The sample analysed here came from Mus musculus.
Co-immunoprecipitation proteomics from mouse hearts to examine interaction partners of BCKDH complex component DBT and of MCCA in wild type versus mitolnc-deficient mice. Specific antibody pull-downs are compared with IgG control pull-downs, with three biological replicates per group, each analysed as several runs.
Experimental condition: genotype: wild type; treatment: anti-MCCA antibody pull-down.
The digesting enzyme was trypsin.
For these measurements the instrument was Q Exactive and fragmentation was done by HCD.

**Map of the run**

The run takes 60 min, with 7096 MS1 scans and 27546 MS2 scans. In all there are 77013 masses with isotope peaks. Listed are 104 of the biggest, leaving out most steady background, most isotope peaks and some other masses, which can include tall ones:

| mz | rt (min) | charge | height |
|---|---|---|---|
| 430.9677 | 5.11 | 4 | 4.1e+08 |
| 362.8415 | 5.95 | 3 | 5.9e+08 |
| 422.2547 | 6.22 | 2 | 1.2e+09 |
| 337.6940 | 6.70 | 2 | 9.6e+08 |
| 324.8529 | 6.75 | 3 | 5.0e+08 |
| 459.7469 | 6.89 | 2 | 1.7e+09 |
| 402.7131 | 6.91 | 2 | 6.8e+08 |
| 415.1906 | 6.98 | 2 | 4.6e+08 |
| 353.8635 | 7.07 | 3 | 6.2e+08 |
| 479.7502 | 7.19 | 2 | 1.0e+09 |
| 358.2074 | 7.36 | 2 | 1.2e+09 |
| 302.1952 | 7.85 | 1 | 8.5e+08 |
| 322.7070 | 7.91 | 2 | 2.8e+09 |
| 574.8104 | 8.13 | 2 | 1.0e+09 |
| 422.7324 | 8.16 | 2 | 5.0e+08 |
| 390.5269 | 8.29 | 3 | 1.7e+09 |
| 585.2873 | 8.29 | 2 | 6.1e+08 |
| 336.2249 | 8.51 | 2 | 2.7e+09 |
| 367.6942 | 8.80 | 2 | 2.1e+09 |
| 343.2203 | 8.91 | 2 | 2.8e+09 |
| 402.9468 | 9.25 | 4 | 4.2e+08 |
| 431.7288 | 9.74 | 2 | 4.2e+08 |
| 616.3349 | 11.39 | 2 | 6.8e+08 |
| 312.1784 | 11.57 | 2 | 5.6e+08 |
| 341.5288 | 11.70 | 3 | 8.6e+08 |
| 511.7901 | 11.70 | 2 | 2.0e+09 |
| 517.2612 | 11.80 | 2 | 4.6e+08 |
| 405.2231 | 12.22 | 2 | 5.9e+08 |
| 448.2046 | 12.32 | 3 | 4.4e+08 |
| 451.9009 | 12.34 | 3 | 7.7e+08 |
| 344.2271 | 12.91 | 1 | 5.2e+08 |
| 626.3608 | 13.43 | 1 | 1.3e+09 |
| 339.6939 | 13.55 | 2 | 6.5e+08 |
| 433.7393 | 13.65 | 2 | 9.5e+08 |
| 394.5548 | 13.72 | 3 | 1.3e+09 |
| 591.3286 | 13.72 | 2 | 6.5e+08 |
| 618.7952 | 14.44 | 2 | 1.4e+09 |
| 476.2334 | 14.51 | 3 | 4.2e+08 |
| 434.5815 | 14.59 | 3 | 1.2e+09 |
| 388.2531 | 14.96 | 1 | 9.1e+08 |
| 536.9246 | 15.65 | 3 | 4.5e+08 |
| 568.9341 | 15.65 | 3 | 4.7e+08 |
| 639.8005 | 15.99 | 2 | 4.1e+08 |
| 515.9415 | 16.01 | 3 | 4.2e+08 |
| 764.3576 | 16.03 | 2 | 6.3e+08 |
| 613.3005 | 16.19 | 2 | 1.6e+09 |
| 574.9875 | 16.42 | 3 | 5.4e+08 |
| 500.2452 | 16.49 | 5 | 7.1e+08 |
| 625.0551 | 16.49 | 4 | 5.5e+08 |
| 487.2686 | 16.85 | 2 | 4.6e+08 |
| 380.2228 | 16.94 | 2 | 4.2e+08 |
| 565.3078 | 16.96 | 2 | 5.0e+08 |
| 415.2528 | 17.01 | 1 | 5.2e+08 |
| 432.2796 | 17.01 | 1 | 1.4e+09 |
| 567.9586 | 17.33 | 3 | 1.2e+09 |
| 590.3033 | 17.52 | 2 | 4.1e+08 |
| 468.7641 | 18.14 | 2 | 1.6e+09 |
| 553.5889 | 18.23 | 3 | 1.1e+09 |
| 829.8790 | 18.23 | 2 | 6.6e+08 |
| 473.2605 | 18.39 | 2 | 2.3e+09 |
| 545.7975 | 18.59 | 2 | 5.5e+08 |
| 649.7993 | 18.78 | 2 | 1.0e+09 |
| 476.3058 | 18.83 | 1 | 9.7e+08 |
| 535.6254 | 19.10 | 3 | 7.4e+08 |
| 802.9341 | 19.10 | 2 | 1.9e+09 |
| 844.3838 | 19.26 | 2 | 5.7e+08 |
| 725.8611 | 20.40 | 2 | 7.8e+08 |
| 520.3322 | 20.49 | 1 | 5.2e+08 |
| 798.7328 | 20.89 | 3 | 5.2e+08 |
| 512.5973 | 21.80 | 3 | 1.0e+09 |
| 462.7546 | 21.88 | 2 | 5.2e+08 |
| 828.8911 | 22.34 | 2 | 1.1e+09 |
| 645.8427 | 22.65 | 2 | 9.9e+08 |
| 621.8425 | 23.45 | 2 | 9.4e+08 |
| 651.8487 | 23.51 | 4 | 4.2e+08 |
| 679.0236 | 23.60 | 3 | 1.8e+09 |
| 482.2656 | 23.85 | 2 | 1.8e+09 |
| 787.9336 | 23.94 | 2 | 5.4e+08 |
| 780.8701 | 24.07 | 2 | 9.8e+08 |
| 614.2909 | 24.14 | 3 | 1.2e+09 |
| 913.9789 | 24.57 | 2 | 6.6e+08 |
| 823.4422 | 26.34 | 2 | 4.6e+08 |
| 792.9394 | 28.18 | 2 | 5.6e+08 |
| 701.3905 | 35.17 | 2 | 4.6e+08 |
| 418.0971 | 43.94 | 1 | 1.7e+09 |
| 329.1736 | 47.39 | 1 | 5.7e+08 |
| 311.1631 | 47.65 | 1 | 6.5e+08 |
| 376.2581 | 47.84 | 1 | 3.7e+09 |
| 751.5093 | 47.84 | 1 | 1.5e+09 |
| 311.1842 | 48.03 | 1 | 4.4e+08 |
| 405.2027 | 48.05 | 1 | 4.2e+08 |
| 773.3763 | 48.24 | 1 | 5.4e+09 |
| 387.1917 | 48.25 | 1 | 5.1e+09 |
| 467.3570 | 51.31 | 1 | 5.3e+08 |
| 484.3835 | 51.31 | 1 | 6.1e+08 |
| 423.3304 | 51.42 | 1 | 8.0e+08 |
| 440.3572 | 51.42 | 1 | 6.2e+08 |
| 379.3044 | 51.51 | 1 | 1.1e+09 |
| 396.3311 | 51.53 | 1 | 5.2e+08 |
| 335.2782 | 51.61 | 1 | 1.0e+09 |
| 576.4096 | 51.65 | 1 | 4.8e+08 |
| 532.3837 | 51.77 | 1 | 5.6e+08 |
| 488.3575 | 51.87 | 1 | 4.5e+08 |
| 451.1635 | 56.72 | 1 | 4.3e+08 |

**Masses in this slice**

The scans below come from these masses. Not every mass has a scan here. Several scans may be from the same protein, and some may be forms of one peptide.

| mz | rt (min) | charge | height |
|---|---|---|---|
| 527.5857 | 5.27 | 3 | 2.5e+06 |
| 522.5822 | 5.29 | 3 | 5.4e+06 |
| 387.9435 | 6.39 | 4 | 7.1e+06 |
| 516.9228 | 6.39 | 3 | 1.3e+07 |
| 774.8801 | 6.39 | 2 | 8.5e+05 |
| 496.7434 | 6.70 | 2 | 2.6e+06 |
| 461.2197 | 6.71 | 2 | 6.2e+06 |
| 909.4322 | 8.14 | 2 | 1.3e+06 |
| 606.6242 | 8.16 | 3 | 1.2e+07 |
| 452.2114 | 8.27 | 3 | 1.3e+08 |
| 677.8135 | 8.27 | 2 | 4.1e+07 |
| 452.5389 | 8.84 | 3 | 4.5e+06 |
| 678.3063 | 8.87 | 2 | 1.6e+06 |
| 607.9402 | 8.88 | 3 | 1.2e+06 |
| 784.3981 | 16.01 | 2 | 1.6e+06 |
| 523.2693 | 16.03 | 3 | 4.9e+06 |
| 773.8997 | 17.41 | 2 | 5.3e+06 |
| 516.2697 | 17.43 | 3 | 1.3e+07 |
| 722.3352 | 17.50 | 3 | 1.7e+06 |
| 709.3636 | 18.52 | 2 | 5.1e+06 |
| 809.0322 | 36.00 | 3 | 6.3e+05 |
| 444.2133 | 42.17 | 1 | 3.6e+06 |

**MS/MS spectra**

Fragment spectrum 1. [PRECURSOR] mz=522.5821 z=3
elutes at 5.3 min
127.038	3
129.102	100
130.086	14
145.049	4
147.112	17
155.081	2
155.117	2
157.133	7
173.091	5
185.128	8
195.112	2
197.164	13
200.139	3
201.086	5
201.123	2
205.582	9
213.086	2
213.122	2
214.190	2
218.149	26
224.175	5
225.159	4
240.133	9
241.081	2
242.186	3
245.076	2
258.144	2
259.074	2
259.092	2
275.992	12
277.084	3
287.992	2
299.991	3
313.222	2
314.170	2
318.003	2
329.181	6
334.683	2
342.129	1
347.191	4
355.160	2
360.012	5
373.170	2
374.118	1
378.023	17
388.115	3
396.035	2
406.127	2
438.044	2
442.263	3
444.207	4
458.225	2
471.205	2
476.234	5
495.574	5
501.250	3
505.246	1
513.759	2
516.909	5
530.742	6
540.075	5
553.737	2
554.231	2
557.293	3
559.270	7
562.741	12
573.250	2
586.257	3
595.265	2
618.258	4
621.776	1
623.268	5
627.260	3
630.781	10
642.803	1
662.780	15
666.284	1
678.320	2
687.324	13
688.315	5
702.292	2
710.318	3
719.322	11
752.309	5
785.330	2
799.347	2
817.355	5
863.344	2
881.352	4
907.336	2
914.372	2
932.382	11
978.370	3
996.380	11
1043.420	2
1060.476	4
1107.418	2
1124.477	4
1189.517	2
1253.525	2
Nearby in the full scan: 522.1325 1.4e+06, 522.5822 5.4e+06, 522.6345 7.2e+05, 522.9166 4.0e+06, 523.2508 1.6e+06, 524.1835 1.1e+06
Peptide: KLAEKDEEM[+15.9949]EQ[+0.9840]AK, probability 0.99
Protein: Myosin-6 (Myh6, Q02566) (or a close relative)
Peak annotations: y1 at 147.112; y2 at 218.149; y3 at 347.191; y4 at 476.234; y5 at 623.268; y6 at 752.309; y7 at 881.352; y8 at 996.380; y9 at 1124.477; y9(2+) at 562.741; y10 at 1253.525; y10(2+) at 627.260; y11(2+) at 662.780; y12(2+) at 719.322; b2 at 242.186; b3 at 313.222; b4 at 442.263; b12(2+) at 710.318; y1-18 at 129.102; y1-17 at 130.086; y2-18 at 200.139; y2-17 at 201.123; y3-18 at 329.181; y4-18 at 458.225; y5-64 at 559.270; y6-64 at 688.315; y7-64 at 817.355; y7-18 at 863.344; y8-64 at 932.382; y8-18 at 978.370; y9-64 at 1060.476; y9-64(2+) at 530.742; y9-18(2+) at 553.737; y9-17(2+) at 554.231; y10-64 at 1189.517; y10-64(2+) at 595.265; y10-18(2+) at 618.258; y11-64(2+) at 630.781; y12-64(2+) at 687.324; b2-18 at 224.175; b2-17 at 225.159; b4-17(2+) at 213.122; b6-17(2+) at 334.683; b11-17(2+) at 666.284; a2 at 214.190; precursor-64(3+) at 501.250; precursor-17(3+) at 516.909; internal LAE at 314.170; internal EKD-18 at 355.160; internal EKD at 373.170; internal DEE at 374.118; internal EEM[+15.9949]-18 at 388.115; internal EEM[+15.9949] at 406.127; internal AEKD at 444.207

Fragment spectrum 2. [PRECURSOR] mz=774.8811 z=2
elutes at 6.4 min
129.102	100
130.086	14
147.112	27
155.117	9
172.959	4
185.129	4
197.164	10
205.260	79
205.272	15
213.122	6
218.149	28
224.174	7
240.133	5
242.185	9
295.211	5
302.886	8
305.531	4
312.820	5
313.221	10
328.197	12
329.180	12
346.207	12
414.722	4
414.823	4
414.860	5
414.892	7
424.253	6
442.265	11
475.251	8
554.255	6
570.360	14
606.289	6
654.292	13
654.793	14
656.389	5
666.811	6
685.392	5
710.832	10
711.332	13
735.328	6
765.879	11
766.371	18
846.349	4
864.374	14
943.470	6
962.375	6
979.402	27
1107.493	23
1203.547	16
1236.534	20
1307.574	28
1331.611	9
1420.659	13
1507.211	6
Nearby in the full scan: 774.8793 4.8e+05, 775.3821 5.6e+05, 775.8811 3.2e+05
Compared with scan 1, this peptide measures about 16.98 Da lighter. The peaks in common include that scan's b2, b3, b4, y1 and y2. Shifted by that mass: scan 1's y5 to 606.289, y6 to 735.328, y7 to 864.374, y8 to 979.402, y9 to 1107.493.
Peptide: KLAEKDEEMEQAK, probability 0.99
Protein: Myosin-6 (Myh6, Q02566) (or a close relative)
Peak annotations: y1 at 147.112; y2 at 218.149; y3 at 346.207; y4 at 475.251; y5 at 606.289; y6 at 735.328; y7 at 864.374; y8 at 979.402; y9 at 1107.493; y9(2+) at 554.255; y10 at 1236.534; y11 at 1307.574; y11(2+) at 654.292; y12 at 1420.659; y12(2+) at 710.832; b2 at 242.185; b3 at 313.221; b4 at 442.265; b5 at 570.360; b6 at 685.392; b8 at 943.470; b10 at 1203.547; b11 at 1331.611; y1-18 at 129.102; y1-17 at 130.086; y3-18 at 328.197; y3-17 at 329.180; y8-17 at 962.375; b2-18 at 224.174; b3-18 at 295.211; b4-18 at 424.253; precursor-18(2+) at 765.879; precursor-17(2+) at 766.371; internal LA at 185.129; y11(2+) isotope at 654.793; y12(2+) isotope at 711.332

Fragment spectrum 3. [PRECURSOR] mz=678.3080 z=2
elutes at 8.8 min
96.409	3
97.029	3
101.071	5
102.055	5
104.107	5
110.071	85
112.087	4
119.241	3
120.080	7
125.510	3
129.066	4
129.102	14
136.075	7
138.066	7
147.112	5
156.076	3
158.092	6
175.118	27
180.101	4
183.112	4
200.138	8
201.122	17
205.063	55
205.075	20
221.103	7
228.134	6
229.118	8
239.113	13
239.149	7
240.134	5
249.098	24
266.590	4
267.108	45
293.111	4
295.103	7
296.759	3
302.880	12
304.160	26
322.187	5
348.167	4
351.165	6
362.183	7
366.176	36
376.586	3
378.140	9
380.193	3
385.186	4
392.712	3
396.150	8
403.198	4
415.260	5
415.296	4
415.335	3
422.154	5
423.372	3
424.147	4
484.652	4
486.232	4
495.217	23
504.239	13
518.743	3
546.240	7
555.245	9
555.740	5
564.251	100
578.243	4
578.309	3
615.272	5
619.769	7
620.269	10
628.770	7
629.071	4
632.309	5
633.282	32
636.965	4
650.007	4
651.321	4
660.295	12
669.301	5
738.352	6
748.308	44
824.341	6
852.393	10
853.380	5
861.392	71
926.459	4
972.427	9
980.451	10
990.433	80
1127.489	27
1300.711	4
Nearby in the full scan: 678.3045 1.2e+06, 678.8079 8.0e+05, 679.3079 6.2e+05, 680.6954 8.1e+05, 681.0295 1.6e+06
Peptide: VQ[+0.9840]HELDEAEER, probability 0.99
Protein: Myosin-6 (Myh6, Q02566) (or a close relative)
Peak annotations: y1 at 175.118; y2 at 304.160; y4 at 504.239; y5 at 633.282; y6 at 748.308; y7 at 861.392; y8 at 990.433; y9 at 1127.489; y9(2+) at 564.251; y10(2+) at 628.770; b2 at 229.118; b3 at 366.176; b4 at 495.217; y1-17 at 158.092; y4-18 at 486.232; y5-18 at 615.272; y8-18 at 972.427; y9-18(2+) at 555.245; y9-17(2+) at 555.740; y10-18(2+) at 619.769; b3-18 at 348.167; a2 at 201.122; precursor-18(2+) at 669.301; internal Q[+0.9840]H-28 at 239.113; internal Q[+0.9840]H at 267.108; internal HEL-18 at 362.183; internal Q[+0.9840]HE-18 at 378.140; internal HEL at 380.193; internal Q[+0.9840]HE at 396.150; imm. E at 102.055; imm. H at 110.071; imm. R-17 at 112.087; y10-18(2+) isotope at 620.269

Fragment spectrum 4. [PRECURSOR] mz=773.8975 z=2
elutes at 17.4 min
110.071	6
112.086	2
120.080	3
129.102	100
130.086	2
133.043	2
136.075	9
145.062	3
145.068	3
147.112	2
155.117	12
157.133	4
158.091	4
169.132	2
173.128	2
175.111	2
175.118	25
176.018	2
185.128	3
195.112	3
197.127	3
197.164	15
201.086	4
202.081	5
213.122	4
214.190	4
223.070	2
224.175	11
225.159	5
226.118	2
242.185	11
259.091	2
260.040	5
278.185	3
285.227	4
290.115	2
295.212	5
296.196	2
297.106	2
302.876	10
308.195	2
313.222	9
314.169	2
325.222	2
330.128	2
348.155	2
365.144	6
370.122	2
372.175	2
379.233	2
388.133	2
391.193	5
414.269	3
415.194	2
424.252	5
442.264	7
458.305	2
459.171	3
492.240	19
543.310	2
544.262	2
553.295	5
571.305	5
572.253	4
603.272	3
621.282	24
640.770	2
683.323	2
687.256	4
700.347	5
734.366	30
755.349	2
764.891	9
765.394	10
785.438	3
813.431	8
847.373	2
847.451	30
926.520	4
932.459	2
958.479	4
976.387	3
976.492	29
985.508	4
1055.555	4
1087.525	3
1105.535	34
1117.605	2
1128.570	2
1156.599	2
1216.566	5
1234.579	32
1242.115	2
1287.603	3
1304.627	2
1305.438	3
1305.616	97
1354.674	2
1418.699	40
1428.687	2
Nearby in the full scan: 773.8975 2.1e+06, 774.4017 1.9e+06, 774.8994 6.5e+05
Peptide: KLAEQ[+0.9840]ELIETSER, probability 0.99
Protein: Myosin-6 (Myh6, Q02566) (or a close relative)
Peak annotations: y1 at 175.118; y3 at 391.193; y4 at 492.240; y5 at 621.282; y6 at 734.366; y7 at 847.451; y8 at 976.492; y9 at 1105.535; y10 at 1234.579; y11 at 1305.616; y12 at 1418.699; b2 at 242.185; b3 at 313.222; b4 at 442.264; b5 at 571.305; b6 at 700.347; b7 at 813.431; b8 at 926.520; b9 at 1055.555; b10 at 1156.599; y1-17 at 158.091; y5-18 at 603.272; y8-18 at 958.479; y9-18 at 1087.525; y9-18(2+) at 544.262; y10-18 at 1216.566; y11-18 at 1287.603; b2-18 at 224.175; b2-17 at 225.159; b3-18 at 295.212; b3-17 at 296.196; b4-18 at 424.252; b5-18 at 553.295; b6-17 at 683.323; b12-18 at 1354.674; a2 at 214.190; a3 at 285.227; a4 at 414.269; a5 at 543.310; a7 at 785.438; precursor-18(2+) at 764.891; precursor-17(2+) at 765.394; internal LA-28 at 157.133; internal LA at 185.128; internal AE at 201.086; internal EQ[+0.9840] at 259.091; internal LAE at 314.169; internal AEQ[+0.9840] at 330.128; internal EQ[+0.9840]E-18 at 370.122; internal Q[+0.9840]EL at 372.175; internal EQ[+0.9840]E at 388.133; internal AEQ[+0.9840]E at 459.171; imm. R-17 at 112.086

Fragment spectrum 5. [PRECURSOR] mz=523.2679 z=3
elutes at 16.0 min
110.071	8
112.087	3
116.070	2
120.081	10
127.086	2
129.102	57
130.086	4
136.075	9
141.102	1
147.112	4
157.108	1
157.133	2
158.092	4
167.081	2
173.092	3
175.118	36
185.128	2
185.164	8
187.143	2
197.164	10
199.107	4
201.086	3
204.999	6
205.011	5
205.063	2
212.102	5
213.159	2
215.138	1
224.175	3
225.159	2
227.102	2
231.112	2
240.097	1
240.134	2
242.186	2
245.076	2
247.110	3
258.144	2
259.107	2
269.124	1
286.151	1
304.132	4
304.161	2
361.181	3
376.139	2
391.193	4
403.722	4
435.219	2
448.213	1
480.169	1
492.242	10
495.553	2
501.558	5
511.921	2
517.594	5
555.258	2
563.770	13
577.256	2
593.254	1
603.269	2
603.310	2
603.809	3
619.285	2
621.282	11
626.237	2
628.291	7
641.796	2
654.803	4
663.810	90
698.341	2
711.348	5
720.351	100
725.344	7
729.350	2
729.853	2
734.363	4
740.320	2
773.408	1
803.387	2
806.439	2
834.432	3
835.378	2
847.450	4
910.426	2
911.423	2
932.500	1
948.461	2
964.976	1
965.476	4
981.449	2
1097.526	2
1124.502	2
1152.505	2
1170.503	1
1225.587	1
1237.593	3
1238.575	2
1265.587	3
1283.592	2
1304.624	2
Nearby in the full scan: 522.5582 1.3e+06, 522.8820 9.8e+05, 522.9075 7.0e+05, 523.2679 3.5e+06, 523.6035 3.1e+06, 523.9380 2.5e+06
Relative to scan 4, this peptide measures about 21.00 Da heavier. The peaks in common include that scan's b2, y1, y3, y4, y5, y6 and y7. Shifted by that mass: that scan's b7 to 834.432.
Peptide: KLAEQELIETSER with a sodium ion in place of a proton (+21.982 Da) (unlocalised), probability 0.90
Protein: Myosin-6 (Myh6, Q02566) (or a close relative)
Peak annotations: y1 at 175.118; y2 at 304.161; y3 at 391.193; y4 at 492.242; y5 at 621.282; y6 at 734.363; y7 at 847.450; y9(2+) at 563.770; y10(2+) at 628.291; y11(2+) at 663.810; y12(2+) at 720.351; b2 at 242.186; b6(2+) at 361.181; b7 at 834.432; y1-18 at 157.108; y1-17 at 158.092; y2-18 at 286.151; y5-18 at 603.269; y8-17 at 981.449; y9-17(2+) at 555.258; y10-18(2+) at 619.285; y11-18(2+) at 654.803; y12-18(2+) at 711.348; b2-18 at 224.175; b2-17 at 225.159; a7 at 806.439; precursor-17(3+) at 517.594; internal LA-28 at 157.133; internal AE-28 at 173.092; internal LA at 185.128; internal AE at 201.086; internal AEQE[+21.9819] at 480.169; imm. R-17 at 112.087

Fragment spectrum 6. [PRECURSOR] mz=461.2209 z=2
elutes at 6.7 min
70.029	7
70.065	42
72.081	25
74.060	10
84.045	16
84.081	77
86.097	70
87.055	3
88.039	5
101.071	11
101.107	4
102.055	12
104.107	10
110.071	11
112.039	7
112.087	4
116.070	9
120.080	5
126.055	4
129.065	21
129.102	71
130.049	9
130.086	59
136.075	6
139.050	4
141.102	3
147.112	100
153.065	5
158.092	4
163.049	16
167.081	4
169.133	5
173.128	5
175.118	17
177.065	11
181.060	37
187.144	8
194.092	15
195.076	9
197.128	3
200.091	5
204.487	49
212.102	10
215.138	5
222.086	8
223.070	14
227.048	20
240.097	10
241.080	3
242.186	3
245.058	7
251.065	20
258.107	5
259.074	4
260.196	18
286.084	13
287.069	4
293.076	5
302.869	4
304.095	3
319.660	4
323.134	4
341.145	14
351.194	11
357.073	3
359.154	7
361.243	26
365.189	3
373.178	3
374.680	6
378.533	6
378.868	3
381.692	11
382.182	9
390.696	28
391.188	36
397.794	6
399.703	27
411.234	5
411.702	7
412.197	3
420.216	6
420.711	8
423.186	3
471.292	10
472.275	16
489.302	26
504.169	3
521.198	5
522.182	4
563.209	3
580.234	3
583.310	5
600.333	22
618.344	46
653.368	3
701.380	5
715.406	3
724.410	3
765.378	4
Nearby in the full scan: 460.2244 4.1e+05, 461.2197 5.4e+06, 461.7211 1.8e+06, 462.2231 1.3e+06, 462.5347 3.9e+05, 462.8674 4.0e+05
Peptide: [+42.0106]-NM[+15.9949]EQTIK, probability 0.90
Protein: Myosin-6 (Myh6, Q02566) (or a close relative)
Peak annotations: y1 at 147.112; y2 at 260.196; y3 at 361.243; y4 at 489.302; y5 at 618.344; y6 at 765.378; b2 at 304.095; y1-18 at 129.102; y1-17 at 130.086; y2-18 at 242.186; y4-18 at 471.292; y4-17 at 472.275; y5-18 at 600.333; y6-64 at 701.380; y6-17(2+) at 374.680; b2-64 at 240.097; b2-18 at 286.084; b2-17 at 287.069; a1 at 129.065; internal EQT-18 at 341.145; internal EQT at 359.154; imm. T at 74.060; imm. E-18 at 84.045; imm. K-17 at 84.081; imm. L/I at 86.097; imm. N at 87.055; imm. Q at 101.071; imm. K at 101.107; imm. E at 102.055

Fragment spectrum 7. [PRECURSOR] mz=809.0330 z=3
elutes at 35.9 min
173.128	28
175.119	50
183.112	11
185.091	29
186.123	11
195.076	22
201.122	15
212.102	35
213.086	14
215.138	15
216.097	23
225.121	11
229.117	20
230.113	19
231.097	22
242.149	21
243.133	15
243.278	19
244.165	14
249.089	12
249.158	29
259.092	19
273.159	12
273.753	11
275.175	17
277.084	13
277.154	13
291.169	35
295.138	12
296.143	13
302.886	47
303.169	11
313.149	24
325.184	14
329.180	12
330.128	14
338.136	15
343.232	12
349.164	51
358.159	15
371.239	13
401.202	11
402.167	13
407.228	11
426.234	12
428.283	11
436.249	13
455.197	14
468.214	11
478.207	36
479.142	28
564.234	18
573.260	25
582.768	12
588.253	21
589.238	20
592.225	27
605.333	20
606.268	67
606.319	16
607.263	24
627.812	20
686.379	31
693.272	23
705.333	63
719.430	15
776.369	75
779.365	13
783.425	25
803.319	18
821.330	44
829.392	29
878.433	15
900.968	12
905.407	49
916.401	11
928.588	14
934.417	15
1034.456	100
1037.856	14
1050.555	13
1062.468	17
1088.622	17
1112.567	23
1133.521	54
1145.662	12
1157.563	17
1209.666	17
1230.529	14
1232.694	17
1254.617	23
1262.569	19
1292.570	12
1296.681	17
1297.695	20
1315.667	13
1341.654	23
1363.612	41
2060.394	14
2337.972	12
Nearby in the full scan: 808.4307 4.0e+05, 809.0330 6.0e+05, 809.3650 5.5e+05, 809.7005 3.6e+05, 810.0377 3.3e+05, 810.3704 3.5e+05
Peptide: M[+15.9949]ESDLTQLQTEVEEAVQEC[+71.0371]R, probability 0.90
Protein: Myosin-6 (Myh6, Q02566)
Peak annotations: y1 at 175.119; y2 at 349.164; y3 at 478.207; y4 at 606.268; y5 at 705.333; y6 at 776.369; y7 at 905.407; y8 at 1034.456; y9 at 1133.521; y10 at 1262.569; y11 at 1363.612; b2 at 277.084; b4 at 479.142; b5 at 592.225; b6 at 693.272; b7 at 821.330; b8 at 934.417; b9 at 1062.468; b11 at 1292.570; y3-17(2+) at 231.097; y4-18 at 588.253; y4-17 at 589.238; b2-64 at 213.086; b7-18 at 803.319; b8-18 at 916.401; a2 at 249.089; a5 at 564.234; internal DL-28 at 201.122; internal TQ-18 at 212.102; internal LT at 215.138; internal DL at 229.117; internal TQ at 230.113; internal QL at 242.149; internal EE at 259.092; internal EEA at 330.128; internal EVE at 358.159

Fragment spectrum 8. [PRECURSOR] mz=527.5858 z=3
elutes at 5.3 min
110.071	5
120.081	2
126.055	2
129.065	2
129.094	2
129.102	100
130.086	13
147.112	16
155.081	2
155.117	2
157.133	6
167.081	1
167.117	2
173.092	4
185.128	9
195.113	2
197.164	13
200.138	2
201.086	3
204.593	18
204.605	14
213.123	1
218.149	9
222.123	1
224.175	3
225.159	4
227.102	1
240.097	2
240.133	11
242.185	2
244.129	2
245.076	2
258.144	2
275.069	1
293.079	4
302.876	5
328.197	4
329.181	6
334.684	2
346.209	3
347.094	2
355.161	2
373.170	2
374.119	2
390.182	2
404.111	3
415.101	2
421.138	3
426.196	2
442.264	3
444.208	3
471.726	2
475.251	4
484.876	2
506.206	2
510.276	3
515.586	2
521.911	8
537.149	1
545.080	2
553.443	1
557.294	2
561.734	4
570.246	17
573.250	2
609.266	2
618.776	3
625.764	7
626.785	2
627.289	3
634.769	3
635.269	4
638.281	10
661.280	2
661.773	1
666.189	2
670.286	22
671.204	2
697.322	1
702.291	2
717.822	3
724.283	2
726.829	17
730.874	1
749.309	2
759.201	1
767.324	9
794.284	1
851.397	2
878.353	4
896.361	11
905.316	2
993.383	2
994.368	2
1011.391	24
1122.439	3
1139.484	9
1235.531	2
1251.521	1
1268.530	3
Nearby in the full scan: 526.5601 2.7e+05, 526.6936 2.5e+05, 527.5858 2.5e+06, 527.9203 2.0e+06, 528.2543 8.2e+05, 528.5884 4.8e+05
Compared with scan 2, the neutral mass is about 31.99 Da heavier. Recurring here: scan 2's b2, b4, y1, y2, y3 and y4. Shifted by that mass: that scan's b10 to 1235.531, y5 to 638.281, y6 to 767.324, y7 to 896.361, y8 to 1011.391.
Peptide: KLAEKDEEM[+31.9898]EQAK, probability 0.90
Protein: Myosin-6 (Myh6, Q02566) (or a close relative)
Peak annotations: y1 at 147.112; y2 at 218.149; y3 at 346.209; y4 at 475.251; y5 at 638.281; y6 at 767.324; y7 at 896.361; y8 at 1011.391; y9 at 1139.484; y9(2+) at 570.246; y10 at 1268.530; y10(2+) at 634.769; y11(2+) at 670.286; y12(2+) at 726.829; b2 at 242.185; b4 at 442.264; b10 at 1235.531; b12(2+) at 717.822; y1-18 at 129.102; y1-17 at 130.086; y2-18 at 200.138; y3-18 at 328.197; y3-17 at 329.181; y6-18 at 749.309; y7-18 at 878.353; y8-18 at 993.383; y8-17 at 994.368; y9-17(2+) at 561.734; y10-18(2+) at 625.764; y11-18(2+) at 661.280; y11-17(2+) at 661.773; b2-18 at 224.175; b2-17 at 225.159; b4-17(2+) at 213.123; b6-17(2+) at 334.684; b10-18(2+) at 609.266; precursor-17(3+) at 521.911; internal LA-28 at 157.133; internal AE-28 at 173.092; internal LA at 185.128; internal AE at 201.086; internal EK-18 at 240.133; internal KD at 244.129; internal DE at 245.076; internal EK at 258.144; internal EM[+31.9898]-18 at 275.069; internal EM[+31.9898] at 293.079; internal EKD-18 at 355.161; internal EKD at 373.170; internal DEE at 374.119; internal M[+31.9898]EQ at 421.138; internal AEKD at 444.208; internal DEEM[+31.9898] at 537.149; y10(2+) isotope at 635.269

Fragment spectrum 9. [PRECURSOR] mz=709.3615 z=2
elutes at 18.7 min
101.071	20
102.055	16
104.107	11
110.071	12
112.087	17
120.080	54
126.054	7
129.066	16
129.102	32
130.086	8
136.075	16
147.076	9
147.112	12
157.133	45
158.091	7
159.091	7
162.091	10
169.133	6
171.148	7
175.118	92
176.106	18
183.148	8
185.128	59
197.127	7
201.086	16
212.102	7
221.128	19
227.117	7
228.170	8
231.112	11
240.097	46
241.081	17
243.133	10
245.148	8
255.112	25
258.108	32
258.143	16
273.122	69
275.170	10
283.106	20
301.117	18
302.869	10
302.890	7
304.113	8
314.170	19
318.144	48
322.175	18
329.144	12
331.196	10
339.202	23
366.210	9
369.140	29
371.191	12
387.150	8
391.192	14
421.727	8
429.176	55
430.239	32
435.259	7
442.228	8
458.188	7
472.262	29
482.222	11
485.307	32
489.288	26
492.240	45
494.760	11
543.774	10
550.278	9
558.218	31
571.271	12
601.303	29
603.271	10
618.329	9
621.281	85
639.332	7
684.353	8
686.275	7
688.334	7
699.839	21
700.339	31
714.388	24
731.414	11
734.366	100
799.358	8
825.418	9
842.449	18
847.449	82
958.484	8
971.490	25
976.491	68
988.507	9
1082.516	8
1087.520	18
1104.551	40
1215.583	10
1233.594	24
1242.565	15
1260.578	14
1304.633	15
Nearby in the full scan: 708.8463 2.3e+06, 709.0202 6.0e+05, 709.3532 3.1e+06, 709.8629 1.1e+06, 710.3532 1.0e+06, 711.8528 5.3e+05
Against scan 4, this peptide measures about 129.07 Da lighter. The peaks in common include scan 4's y1, y3, y4, y5, y6, y7 and y8. Moved by the same mass: scan 4's b5 to 442.228 (b4 here), b6 to 571.271 (b5 here), b7 to 684.353 (b6 here).
Peptide: LAEQELIETSER, probability 0.99
Protein: Myosin-6 (Myh6, Q02566) (or a close relative)
Peak annotations: y1 at 175.118; y3 at 391.192; y4 at 492.240; y5 at 621.281; y6 at 734.366; y7 at 847.449; y8 at 976.491; y9 at 1104.551; y10 at 1233.594; y11 at 1304.633; b2 at 185.128; b3 at 314.170; b4 at 442.228; b5 at 571.271; b6 at 684.353; y1-17 at 158.091; y5-18 at 603.271; y8-18 at 958.484; y9-17 at 1087.520; y9-18(2+) at 543.774; y10-18 at 1215.583; a2 at 157.133; internal AEQ at 329.144; internal EQE-18 at 369.140; internal QEL at 371.191; internal EQE at 387.150; internal AEQE at 458.188; imm. Q at 101.071; imm. E at 102.055; imm. R-17 at 112.087

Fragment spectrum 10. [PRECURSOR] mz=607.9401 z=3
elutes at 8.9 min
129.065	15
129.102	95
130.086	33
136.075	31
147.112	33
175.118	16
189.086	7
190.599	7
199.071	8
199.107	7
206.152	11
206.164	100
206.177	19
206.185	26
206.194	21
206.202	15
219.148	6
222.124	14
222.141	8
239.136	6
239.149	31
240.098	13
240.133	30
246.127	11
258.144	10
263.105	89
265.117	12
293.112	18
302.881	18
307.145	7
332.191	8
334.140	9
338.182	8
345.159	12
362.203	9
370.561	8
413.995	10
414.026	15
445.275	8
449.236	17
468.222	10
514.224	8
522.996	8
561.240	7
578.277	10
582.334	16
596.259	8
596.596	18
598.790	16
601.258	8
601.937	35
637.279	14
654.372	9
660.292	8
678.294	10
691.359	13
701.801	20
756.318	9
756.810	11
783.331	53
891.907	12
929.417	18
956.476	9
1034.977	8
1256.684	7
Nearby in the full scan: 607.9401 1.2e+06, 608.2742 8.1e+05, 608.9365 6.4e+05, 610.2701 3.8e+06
Peptide: QKYEESQSELESSQK, carrying a sodium ion in place of a proton (+21.982 Da) at an undetermined site, probability 0.90
Protein: Myosin-6 (Myh6, Q02566) (or a close relative)
Peak annotations: y1 at 147.112; y3 at 362.203; y4 at 449.236; y5 at 578.277; y6 at 691.359; y8 at 929.417; y11(2+) at 637.279; y12(2+) at 701.801; y13(2+) at 783.331; y1-18 at 129.102; y1-17 at 130.086; y2-17 at 258.144; b2-18 at 239.149; b2-17 at 240.133; b5-18 at 660.292; b11-18(2+) at 678.294; precursor-18(3+) at 601.937; imm. Y at 136.075

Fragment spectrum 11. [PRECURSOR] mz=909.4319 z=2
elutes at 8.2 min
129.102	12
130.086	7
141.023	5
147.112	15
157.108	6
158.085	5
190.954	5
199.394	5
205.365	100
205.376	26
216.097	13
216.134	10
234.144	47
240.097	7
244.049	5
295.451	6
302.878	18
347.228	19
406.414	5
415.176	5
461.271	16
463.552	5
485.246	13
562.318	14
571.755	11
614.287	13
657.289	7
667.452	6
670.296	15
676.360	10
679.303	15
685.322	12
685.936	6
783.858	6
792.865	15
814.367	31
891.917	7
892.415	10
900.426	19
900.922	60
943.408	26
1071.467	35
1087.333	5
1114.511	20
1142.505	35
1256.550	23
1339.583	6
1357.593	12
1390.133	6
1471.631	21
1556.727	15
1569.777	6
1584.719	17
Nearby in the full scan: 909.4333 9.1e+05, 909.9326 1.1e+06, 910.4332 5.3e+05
Peptide: RQAEEAEEQANTNLSK, probability 0.99
Protein: Myosin-6 (Myh6, Q02566) (or a close relative)
Peak annotations: y1 at 147.112; y2 at 234.144; y3 at 347.228; y4 at 461.271; y5 at 562.318; y6 at 676.360; b4 at 485.246; b5 at 614.287; b6 at 685.322; b7 at 814.367; b8 at 943.408; b9 at 1071.467; b10 at 1142.505; b10(2+) at 571.755; b11 at 1256.550; b12 at 1357.593; b12(2+) at 679.303; b13 at 1471.631; b14 at 1584.719; b14(2+) at 792.865; y1-18 at 129.102; y1-17 at 130.086; y2-18 at 216.134; b12-18 at 1339.583; b12-18(2+) at 670.296; b14-18(2+) at 783.858; a10 at 1114.511; a14 at 1556.727; precursor-18(2+) at 900.426; precursor-17(2+) at 900.922; internal NT at 216.097

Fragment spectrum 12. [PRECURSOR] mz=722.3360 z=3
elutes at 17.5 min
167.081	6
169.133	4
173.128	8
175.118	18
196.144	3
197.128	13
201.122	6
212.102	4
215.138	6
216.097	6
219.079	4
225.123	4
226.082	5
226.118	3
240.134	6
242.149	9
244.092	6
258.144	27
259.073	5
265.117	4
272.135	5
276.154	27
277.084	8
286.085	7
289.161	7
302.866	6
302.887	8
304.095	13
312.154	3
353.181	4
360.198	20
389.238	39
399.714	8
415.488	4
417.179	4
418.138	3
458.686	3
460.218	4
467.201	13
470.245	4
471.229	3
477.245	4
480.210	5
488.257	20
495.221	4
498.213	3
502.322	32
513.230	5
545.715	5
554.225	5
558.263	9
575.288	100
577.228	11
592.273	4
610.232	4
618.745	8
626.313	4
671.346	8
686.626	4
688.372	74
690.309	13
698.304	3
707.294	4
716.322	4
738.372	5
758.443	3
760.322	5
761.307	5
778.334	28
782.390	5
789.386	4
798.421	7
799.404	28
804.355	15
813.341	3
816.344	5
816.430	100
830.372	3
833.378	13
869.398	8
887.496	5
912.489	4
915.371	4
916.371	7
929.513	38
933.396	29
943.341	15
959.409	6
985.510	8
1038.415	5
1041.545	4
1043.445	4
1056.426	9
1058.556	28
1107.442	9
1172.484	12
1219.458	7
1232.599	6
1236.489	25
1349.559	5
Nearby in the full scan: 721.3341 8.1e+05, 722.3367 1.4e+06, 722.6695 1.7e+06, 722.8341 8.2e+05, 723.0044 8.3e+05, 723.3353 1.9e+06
Peptide: no peptide assigned

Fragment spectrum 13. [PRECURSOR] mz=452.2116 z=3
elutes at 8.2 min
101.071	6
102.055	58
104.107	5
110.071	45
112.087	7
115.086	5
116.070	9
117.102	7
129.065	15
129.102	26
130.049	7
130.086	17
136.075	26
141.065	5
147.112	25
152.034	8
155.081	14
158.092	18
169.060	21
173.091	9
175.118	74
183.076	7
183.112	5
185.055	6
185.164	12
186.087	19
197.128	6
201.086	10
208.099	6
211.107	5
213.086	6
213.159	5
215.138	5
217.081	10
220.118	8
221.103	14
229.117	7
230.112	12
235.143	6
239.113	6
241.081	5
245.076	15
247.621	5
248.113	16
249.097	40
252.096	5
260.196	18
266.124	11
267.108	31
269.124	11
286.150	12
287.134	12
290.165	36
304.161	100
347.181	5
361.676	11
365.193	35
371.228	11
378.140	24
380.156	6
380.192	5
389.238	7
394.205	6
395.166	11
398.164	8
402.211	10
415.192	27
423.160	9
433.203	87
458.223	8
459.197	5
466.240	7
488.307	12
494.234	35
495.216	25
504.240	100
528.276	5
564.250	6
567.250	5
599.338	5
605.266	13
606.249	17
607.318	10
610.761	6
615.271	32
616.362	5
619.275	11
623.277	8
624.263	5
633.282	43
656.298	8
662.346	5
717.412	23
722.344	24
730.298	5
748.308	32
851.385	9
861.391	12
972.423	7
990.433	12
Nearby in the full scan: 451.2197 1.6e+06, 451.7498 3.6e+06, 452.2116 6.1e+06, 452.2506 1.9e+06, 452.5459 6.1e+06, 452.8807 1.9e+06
Compared with scan 3, this peptide measures about 0.99 Da lighter. Recurring here: scan 3's y1, y2, y4, y5, y6, y7, y8 and y9(2+). Shifted by that mass: scan 3's b3 to 365.193, b4 to 494.234.
Peptide: VQHELDEAEER, probability 0.99
Protein: Myosin-6 (Myh6, Q02566) (or a close relative)
Peak annotations: y1 at 175.118; y2 at 304.161; y3 at 433.203; y4 at 504.240; y5 at 633.282; y6 at 748.308; y7 at 861.391; y8 at 990.433; y9(2+) at 564.250; b3 at 365.193; b4 at 494.234; b4(2+) at 247.621; b5 at 607.318; b6 at 722.344; b6(2+) at 361.676; b7 at 851.385; y1-17 at 158.092; y2-18 at 286.150; y2-17 at 287.134; y3-18 at 415.192; y3-18(2+) at 208.099; y5-18 at 615.271; y6-18 at 730.298; y8-18 at 972.423; y10-18(2+) at 619.275; b2-17 at 211.107; b3-18 at 347.181; a4 at 466.240; internal EA-28 at 173.091; internal EA-18 at 183.076; internal EA at 201.086; internal DE-28 at 217.081; internal LD at 229.117; internal HE-28 at 239.113; internal DE at 245.076; internal HE-18 at 249.097; internal QH at 266.124; internal HE at 267.108; internal HEL at 380.192; internal QHE at 395.166; internal HELD at 495.216; imm. Q at 101.071; imm. E at 102.055; imm. H at 110.071; imm. R-17 at 112.087

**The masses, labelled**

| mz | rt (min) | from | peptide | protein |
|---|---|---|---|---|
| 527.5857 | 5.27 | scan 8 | KLAEKDEEM[+31.9898]EQAK | Myh6 (or a close relative) |
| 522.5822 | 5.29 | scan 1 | KLAEKDEEM[+15.9949]EQ[+0.9840]AK | Myh6 (or a close relative) |
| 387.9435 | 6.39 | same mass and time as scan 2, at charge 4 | KLAEKDEEMEQAK | Myh6 (or a close relative) |
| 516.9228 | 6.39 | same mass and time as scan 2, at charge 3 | KLAEKDEEMEQAK | Myh6 (or a close relative) |
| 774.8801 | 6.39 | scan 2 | KLAEKDEEMEQAK | Myh6 (or a close relative) |
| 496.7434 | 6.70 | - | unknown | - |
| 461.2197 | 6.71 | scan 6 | [+42.0106]-NM[+15.9949]EQTIK | Myh6 (or a close relative) |
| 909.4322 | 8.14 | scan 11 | RQAEEAEEQANTNLSK | Myh6 (or a close relative) |
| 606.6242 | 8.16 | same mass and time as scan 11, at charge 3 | RQAEEAEEQANTNLSK | Myh6 (or a close relative) |
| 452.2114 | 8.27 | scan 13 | VQHELDEAEER | Myh6 (or a close relative) |
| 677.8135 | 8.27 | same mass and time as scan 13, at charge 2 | VQHELDEAEER | Myh6 (or a close relative) |
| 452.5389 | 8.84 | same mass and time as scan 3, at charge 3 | VQ[+0.9840]HELDEAEER | Myh6 (or a close relative) |
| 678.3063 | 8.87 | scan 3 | VQ[+0.9840]HELDEAEER | Myh6 (or a close relative) |
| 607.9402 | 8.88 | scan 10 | QKYEESQSELESSQK with a sodium ion in place of a proton (+21.982 Da); the site is not settled | Myh6 (or a close relative) |
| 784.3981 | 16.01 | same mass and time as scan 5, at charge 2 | KLAEQELIETSER with a sodium ion in place of a proton (+21.982 Da) (unlocalised) | Myh6 (or a close relative) |
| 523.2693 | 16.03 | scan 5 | KLAEQELIETSER, carrying a sodium ion in place of a proton (+21.982 Da) at an undetermined site | Myh6 (or a close relative) |
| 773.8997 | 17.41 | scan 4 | KLAEQ[+0.9840]ELIETSER | Myh6 (or a close relative) |
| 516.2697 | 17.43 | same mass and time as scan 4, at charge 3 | KLAEQ[+0.9840]ELIETSER | Myh6 (or a close relative) |
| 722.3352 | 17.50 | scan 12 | unknown | - |
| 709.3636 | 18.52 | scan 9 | LAEQELIETSER | Myh6 (or a close relative) |
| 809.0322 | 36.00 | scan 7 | M[+15.9949]ESDLTQLQTEVEEAVQEC[+71.0371]R | Myh6 |
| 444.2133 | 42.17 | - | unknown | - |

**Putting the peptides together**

- Scans 1, 2, 3, 4, 5, 6, 7, 8, 9, 10, 11 and 13: 8 peptides of Myosin-6 (Myh6, Q02566). These scans cover residues 1460-1474, 1577-1589, 1702-1714, 1732-1751, 1787-1793, 1882-1897 and 1901-1911 of its 1938 residues. 7 of the peptides could also come from a close relative.